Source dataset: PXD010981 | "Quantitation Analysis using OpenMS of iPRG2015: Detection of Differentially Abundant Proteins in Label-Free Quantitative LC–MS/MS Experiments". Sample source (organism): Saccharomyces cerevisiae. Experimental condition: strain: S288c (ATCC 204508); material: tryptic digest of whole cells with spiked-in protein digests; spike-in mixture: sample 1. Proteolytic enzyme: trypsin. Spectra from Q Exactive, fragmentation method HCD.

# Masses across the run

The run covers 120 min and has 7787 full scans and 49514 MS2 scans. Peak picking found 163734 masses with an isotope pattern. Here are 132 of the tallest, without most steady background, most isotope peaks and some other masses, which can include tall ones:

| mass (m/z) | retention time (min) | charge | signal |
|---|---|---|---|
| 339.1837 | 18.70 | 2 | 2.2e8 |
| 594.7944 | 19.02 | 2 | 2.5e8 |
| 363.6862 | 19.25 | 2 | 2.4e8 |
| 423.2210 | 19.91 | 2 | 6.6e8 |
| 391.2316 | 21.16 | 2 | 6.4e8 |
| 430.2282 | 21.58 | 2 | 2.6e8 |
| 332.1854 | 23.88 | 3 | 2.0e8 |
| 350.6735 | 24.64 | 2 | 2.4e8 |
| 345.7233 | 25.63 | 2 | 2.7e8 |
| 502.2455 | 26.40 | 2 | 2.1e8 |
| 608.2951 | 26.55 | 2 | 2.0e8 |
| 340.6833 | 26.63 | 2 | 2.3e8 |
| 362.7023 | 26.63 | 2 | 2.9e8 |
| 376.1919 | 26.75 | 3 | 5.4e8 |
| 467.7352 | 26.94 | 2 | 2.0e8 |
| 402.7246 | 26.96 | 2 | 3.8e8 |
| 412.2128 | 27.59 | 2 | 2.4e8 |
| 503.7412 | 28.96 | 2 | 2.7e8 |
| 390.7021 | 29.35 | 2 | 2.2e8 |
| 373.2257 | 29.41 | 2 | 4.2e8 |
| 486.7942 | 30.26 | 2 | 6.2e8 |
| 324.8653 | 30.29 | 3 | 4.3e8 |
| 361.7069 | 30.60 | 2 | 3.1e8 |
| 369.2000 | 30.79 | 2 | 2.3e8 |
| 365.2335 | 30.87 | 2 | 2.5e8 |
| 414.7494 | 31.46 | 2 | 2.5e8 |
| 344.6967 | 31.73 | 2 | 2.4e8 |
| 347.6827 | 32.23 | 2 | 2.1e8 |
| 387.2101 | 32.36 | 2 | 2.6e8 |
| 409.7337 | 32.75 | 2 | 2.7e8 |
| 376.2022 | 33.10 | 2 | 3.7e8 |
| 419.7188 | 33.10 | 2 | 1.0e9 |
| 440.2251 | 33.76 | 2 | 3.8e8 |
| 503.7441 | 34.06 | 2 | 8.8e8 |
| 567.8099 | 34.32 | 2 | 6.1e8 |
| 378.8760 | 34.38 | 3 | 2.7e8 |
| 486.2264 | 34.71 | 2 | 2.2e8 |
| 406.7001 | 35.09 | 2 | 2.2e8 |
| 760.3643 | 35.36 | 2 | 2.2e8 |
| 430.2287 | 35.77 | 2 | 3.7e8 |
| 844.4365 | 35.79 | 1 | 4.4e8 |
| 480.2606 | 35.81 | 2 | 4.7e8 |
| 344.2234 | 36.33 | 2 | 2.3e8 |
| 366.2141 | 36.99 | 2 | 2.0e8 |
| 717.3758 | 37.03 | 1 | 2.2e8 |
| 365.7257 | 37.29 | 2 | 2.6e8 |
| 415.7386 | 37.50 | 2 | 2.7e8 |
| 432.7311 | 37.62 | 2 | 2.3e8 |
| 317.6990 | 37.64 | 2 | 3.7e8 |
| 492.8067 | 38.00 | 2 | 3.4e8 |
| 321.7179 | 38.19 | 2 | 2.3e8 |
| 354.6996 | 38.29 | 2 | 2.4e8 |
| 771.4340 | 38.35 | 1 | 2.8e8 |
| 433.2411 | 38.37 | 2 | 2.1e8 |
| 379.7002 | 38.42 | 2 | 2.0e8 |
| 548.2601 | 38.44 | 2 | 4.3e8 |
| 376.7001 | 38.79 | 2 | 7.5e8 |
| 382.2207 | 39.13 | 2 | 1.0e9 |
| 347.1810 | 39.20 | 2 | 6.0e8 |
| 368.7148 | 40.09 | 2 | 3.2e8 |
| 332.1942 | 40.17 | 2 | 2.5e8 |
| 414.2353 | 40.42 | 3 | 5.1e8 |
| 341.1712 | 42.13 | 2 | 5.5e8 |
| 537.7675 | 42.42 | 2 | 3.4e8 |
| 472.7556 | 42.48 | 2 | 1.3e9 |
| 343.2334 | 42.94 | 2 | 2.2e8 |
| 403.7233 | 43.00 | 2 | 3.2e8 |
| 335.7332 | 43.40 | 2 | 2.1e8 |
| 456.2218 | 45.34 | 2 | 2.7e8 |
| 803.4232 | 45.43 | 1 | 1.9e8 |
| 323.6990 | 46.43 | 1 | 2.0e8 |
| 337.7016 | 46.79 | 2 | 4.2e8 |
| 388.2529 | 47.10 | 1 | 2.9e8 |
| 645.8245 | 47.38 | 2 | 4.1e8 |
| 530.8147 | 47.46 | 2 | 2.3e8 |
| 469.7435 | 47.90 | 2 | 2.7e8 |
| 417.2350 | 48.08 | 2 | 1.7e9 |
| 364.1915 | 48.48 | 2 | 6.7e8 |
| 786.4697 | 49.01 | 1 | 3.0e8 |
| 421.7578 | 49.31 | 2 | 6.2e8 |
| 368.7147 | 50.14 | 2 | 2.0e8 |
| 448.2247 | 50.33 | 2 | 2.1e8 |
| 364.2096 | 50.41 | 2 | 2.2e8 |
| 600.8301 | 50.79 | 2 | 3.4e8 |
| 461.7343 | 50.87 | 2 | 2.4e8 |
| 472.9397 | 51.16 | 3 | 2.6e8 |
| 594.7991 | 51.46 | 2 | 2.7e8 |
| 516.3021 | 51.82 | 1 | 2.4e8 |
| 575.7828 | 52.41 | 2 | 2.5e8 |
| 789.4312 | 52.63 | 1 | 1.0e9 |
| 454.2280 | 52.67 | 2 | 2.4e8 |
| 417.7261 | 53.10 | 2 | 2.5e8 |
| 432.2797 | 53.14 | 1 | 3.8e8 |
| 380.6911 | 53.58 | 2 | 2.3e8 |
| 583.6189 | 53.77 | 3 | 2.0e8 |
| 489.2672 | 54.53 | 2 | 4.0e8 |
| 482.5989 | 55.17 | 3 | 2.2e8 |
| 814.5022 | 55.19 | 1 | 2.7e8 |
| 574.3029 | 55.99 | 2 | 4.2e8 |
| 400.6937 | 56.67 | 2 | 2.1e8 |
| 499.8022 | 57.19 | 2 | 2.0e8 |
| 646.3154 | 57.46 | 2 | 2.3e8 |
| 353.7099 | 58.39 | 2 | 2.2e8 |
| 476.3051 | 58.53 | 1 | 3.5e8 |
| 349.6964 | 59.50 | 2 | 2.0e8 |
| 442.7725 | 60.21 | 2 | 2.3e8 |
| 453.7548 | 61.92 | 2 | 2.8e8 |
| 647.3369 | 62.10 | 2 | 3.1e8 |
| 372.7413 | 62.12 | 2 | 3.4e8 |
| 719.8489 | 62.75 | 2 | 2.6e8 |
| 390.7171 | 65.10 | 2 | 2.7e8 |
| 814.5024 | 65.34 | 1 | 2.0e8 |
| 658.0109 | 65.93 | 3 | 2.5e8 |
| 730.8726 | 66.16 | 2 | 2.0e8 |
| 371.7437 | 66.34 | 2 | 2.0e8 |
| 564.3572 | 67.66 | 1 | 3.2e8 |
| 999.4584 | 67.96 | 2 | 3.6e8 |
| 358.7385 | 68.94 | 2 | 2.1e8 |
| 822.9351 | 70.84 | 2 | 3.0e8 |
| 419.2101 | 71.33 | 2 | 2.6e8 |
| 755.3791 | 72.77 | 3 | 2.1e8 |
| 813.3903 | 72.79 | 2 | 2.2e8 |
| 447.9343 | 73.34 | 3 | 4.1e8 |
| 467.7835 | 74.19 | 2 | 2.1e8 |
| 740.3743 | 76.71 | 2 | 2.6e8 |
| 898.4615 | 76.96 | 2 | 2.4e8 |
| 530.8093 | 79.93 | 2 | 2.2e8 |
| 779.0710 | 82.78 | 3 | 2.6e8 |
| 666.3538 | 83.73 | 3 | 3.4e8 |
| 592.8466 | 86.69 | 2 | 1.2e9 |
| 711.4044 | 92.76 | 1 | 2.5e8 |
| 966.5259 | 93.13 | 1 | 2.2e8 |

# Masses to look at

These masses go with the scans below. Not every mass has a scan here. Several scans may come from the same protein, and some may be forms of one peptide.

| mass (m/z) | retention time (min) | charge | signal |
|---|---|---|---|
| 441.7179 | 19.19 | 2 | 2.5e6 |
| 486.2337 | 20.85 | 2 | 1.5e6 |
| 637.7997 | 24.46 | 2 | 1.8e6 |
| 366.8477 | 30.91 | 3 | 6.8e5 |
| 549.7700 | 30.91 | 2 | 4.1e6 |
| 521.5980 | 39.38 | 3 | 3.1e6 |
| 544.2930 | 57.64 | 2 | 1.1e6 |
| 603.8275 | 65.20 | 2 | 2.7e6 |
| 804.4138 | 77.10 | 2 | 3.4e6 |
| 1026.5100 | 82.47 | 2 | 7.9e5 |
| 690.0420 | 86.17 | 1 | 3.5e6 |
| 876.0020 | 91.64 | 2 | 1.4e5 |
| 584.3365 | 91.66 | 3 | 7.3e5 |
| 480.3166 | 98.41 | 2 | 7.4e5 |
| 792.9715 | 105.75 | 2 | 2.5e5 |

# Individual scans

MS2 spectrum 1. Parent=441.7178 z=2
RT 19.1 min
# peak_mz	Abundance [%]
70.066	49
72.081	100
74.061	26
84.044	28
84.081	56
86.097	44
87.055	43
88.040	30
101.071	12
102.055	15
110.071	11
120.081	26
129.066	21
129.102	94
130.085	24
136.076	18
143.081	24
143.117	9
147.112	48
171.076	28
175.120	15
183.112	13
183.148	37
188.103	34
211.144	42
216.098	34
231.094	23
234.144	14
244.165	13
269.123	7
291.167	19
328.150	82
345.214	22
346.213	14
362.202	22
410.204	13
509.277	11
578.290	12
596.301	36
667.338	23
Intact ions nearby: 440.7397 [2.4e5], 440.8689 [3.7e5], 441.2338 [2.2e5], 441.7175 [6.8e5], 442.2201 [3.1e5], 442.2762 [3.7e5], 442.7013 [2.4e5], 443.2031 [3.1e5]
Fragment annotation: y1 +K (147.112), y2 +S (234.144), y3 +G (291.167), y4 +A (362.202), y5 +F (509.277), y6 +S (596.301), y7 +A (667.338), b2 +NT (216.098), y1-H2O (129.102), y1-NH3 (130.085), y6-H2O (578.290), b3-H2O (269.123), a1 (87.055), a2 (188.103), imm(T) (74.061), imm(K-NH3) (84.081), imm(F) (120.081)
Putative peptide: NTASFAGSK
Probability: 99%

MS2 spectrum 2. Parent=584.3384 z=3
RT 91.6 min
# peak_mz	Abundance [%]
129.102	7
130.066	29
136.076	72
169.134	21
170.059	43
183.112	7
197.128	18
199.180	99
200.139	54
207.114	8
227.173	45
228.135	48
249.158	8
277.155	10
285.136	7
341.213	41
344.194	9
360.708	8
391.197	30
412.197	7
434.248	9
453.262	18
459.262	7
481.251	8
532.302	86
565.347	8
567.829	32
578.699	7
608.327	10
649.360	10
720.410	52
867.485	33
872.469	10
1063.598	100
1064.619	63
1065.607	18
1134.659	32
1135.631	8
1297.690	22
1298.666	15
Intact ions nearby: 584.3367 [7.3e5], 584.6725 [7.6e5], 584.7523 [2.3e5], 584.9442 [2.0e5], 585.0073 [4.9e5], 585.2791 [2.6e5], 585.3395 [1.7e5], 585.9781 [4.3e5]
Fragment annotation: y6 (720.410), y6++ (360.708), y7 +F (867.485), y7++ (434.248), y9 +PV (1063.598), y9++ (532.302), y10 +A (1134.659), y10++ (567.829), y11 +Y (1297.690), y11++ (649.360), b2 +LL (227.173), b3 +N (341.213), y5-H2O (565.347), a2 (199.180), internal PV-CO (169.134), internal PV (197.128), internal LY-CO (249.158), internal LY (277.155), internal PVF (344.194), internal NLY (391.197), internal PVFH (481.251), imm(Y) (136.076)
Putative peptide: LLNLYAPVFHPTPLR
Probability: 99%

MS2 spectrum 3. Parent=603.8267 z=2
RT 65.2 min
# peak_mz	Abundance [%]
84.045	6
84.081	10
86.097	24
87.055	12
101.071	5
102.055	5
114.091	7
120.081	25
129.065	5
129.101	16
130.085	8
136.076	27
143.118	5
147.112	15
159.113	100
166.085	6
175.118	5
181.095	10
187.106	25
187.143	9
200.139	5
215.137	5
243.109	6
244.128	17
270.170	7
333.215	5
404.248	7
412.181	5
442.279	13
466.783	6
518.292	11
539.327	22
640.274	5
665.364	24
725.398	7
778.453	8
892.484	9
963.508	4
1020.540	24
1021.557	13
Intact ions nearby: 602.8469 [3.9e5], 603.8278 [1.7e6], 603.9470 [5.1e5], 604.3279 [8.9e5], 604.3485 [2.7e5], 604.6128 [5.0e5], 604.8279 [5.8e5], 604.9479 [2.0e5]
Fragment annotation: y1 +K (147.112), y3 +SV (333.215), y4 +A (404.248), y5 +N (518.292), y6 +F (665.364), y7 +L (778.453), y8 +N (892.484), y9 +A (963.508), y10 +G (1020.540), b2 +SV (187.106), b3 +G (244.128), y1-H2O (129.101), y1-NH3 (130.085), b5-NH3 (412.181), a2 (159.113), internal GA-CO (101.071), internal GA (129.065), internal GAN (243.109), imm(K-NH3) (84.081), imm(L/I) (86.097), imm(N) (87.055), imm(F) (120.081)
Putative peptide: SVGANLFNASVK
Probability: 99%

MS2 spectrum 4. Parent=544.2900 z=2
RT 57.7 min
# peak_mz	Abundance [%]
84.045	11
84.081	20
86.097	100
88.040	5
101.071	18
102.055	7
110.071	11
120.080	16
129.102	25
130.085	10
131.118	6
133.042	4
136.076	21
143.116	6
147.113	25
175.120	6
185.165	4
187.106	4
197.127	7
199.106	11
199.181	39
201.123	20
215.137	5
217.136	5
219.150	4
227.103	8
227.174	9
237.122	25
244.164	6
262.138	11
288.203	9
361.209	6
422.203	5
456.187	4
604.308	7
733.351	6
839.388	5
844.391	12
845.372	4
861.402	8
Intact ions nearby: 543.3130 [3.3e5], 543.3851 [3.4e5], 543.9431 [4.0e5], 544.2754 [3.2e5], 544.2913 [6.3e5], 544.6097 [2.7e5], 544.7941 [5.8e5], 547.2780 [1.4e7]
Fragment annotation: y1 +K (147.113), y2 +D (262.138), y3 +V (361.209), y5 +GW (604.308), y6 +E (733.351), y7 +Q (861.402), b2 +LL (227.174), y1-H2O (129.102), y1-NH3 (130.085), y7-NH3 (844.391), y7-H2O++ (422.203), a2 (199.181), imm(E-H2O) (84.045), imm(K-NH3) (84.081), imm(L/I) (86.097), imm(D) (88.040), imm(Q) (101.071), imm(E) (102.055)
Putative peptide: LLQEGWVDK
Probability: 99%

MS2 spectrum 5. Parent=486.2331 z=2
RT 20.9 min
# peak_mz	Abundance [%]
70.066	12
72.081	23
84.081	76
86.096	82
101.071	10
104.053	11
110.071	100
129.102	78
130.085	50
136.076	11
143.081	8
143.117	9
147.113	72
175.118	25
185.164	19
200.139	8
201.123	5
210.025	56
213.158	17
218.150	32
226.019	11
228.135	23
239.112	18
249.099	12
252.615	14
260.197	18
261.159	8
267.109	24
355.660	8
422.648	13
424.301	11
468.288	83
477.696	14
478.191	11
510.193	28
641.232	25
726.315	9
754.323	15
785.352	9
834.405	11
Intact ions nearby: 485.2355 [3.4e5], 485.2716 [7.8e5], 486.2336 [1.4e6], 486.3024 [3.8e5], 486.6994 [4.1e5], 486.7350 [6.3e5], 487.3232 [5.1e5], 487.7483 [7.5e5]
Fragment annotation: y1 +K (147.113), y2 +A (218.150), y7 (834.405), b2 +HE (267.109), b4 +QD (510.193), b5 +M (641.232), b6 +L (754.323), y1-H2O (129.102), y1-NH3 (130.085), y2-H2O (200.139), y2-NH3 (201.123), b2-H2O (249.099), a2 (239.112), imm(K-NH3) (84.081), imm(L/I) (86.096), imm(Q) (101.071), imm(M) (104.053), imm(H) (110.071)
Putative peptide: HEQDMLAK
Probability: 99%

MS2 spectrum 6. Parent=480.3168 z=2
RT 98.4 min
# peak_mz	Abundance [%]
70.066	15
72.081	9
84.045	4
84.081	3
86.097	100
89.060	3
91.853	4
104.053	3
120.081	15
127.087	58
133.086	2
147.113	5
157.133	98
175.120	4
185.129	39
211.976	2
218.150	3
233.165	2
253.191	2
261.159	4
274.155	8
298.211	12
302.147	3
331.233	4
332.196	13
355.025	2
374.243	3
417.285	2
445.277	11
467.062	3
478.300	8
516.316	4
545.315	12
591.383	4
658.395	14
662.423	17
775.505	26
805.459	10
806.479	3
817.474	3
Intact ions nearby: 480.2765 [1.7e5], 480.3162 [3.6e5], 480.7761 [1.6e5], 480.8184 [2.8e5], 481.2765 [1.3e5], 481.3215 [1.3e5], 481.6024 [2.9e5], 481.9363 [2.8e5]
Fragment annotation: y1 +K (147.113), y2 +A (218.150), y3 +L (331.233), y4 +F (478.300), y5 +L (591.383), y6 +A (662.423), y7 +L (775.505), b2 +AI (185.129), b3 +L (298.211), a2 (157.133), internal LF-CO (233.165), internal LF (261.159), internal ALF (332.196), internal LFL (374.243), internal LALF (445.277), imm(K-NH3) (84.081), imm(L/I) (86.097), imm(F) (120.081)
Putative peptide: AILALFLAK
Probability: 99%

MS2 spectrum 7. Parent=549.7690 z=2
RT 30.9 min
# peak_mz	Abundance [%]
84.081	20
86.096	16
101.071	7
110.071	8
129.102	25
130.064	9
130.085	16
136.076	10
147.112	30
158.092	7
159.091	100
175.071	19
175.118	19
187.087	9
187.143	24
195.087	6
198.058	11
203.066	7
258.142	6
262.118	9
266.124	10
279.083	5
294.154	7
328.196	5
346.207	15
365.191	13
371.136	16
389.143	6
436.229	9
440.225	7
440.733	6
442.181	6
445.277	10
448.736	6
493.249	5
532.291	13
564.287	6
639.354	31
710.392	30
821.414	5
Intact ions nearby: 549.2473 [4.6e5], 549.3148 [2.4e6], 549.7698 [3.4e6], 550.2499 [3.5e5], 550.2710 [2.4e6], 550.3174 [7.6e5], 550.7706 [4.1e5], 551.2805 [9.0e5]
Fragment annotation: y1 +K (147.112), y3 +AQ (346.207), y4 +V (445.277), y6 +GH (639.354), y7 +A (710.392), y8++ +W (448.736), b2 +DS (203.066), b3 +W (389.143), y1-H2O (129.102), y1-NH3 (130.085), y2-NH3 (258.142), y3-H2O (328.196), y8-NH3++ (440.225), b3-H2O (371.136), a2 (175.071), internal GH (195.087), internal AGH (266.124), internal GHV (294.154), internal AGHV (365.191), internal HVAQ (436.229), imm(K-NH3) (84.081), imm(Q) (101.071), imm(H) (110.071), imm(W) (159.091)
Putative peptide: DSWAGHVAQK
Probability: 99%

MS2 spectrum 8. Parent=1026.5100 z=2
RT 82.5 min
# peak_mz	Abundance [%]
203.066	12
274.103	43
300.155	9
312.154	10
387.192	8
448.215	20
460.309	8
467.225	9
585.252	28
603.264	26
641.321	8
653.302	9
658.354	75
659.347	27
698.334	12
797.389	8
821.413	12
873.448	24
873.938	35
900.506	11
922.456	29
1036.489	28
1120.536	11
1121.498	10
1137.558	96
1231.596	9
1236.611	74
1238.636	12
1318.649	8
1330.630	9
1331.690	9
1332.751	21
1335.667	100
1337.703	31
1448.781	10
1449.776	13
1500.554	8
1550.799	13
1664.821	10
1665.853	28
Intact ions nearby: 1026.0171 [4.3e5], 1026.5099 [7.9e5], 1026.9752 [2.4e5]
Fragment annotation: no ion series assigned
Putative peptide: no peptide assigned

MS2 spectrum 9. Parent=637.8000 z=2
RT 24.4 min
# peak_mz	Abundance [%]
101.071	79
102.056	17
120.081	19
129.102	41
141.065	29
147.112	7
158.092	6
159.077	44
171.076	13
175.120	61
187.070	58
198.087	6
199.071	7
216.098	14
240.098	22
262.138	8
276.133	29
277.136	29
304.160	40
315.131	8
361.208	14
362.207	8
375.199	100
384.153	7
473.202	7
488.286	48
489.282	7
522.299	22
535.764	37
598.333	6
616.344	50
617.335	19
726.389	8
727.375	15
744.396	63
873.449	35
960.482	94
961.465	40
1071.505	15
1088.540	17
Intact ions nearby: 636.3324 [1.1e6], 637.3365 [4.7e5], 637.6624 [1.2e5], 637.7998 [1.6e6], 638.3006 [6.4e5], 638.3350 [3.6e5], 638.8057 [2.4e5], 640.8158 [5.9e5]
Fragment annotation: y1 +R (175.120), y2 +E (304.160), y3 +A (375.199), y4 +I (488.286), y5 +Q (616.344), y6 +Q (744.396), y7 +E (873.449), y8 +S (960.482), y9 +Q (1088.540), b2 +GE (187.070), b3 +Q (315.131), y1-NH3 (158.092), y5-H2O (598.333), y6-H2O (726.389), y6-NH3 (727.375), y9-NH3 (1071.505), y9-H2O++ (535.764), b4-H2O (384.153), a2 (159.077), internal QS-H2O (198.087), internal QS (216.098), internal QSEQ (473.202), imm(Q) (101.071), imm(E) (102.056)
Putative peptide: GEQSEQQIAER
Probability: 99%

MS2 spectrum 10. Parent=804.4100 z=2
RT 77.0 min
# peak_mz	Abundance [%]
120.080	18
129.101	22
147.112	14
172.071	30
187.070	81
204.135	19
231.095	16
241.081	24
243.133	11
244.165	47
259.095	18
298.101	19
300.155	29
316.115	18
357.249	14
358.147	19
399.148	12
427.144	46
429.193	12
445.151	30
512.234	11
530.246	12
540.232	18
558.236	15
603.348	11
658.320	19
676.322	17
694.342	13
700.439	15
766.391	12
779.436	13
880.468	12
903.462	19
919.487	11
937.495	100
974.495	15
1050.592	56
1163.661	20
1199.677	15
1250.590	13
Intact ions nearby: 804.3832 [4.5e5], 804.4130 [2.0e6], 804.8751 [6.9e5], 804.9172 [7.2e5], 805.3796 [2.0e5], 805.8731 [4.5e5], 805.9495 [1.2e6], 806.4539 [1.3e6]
Fragment annotation: y1 +K (147.112), y2 +P (244.165), y3 +L (357.249), y7 (779.436), y8 +T (880.468), y9 +G (937.495), y10 +I (1050.592), y11 +I (1163.661), b2 +EE (259.095), b3 +G (316.115), b4 +E (445.151), b5 +I (558.236), y1-H2O (129.101), y9-H2O (919.487), b2-H2O (241.081), b3-H2O (298.101), b4-H2O (427.144), b5-H2O (540.232), a2 (231.095), a5 (530.246), internal EG (187.070), internal EI (243.133), internal GEI (300.155), imm(F) (120.080)
Putative peptide: EEGEIIGTSSTFLPK
Probability: 99%

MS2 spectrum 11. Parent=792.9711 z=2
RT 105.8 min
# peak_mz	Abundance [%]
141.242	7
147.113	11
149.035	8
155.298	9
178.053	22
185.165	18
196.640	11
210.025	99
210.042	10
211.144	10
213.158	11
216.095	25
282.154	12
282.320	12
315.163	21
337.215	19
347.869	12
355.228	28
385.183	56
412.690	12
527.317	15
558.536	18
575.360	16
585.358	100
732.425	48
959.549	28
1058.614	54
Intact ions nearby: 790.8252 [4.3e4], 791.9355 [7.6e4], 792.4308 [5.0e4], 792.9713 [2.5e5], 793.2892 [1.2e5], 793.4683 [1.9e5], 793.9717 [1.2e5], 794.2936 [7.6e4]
Fragment annotation: y1 +K (147.113), y5 (585.358), y6 +F (732.425), y8 +NI (959.549), y9 +V (1058.614), b2 +VL (213.158), b5 +TNV (527.317), a2 (185.165), internal PL (211.144), internal TN (216.095), internal TNV (315.163)
Putative peptide: VLTNVVNIFPLVEK
Probability: 90%

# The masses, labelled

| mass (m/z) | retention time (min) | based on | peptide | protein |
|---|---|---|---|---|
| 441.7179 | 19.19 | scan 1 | NTASFAGSK | NSR1 |
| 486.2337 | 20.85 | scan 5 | HEQDMLAK | GLC8 |
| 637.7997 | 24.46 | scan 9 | GEQSEQQIAER | OM45 |
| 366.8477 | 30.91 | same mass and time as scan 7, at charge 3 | DSWAGHVAQK | APE4 |
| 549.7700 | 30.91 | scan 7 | DSWAGHVAQK | APE4 |
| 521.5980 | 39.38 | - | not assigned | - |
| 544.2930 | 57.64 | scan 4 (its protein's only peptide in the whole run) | LLQEGWVDK | SUS1 (rests on one peptide) |
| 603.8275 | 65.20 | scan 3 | SVGANLFNASVK | PHO12 (or a close relative) |
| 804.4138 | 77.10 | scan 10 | EEGEIIGTSSTFLPK | GLC8 |
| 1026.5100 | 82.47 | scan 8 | not assigned | - |
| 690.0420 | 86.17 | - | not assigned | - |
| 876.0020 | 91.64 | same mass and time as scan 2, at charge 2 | LLNLYAPVFHPTPLR | YMR102C |
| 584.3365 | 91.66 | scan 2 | LLNLYAPVFHPTPLR | YMR102C |
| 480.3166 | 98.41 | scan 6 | AILALFLAK | MCM2 |
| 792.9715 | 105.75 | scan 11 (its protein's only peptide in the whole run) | VLTNVVNIFPLVEK | MUB1 (rests on one peptide) |

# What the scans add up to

- Scans 5 and 10: 2 peptides of Protein GLC8 (GLC8, P41818). These scans cover residues 56-70 and 77-84 of its 229 residues.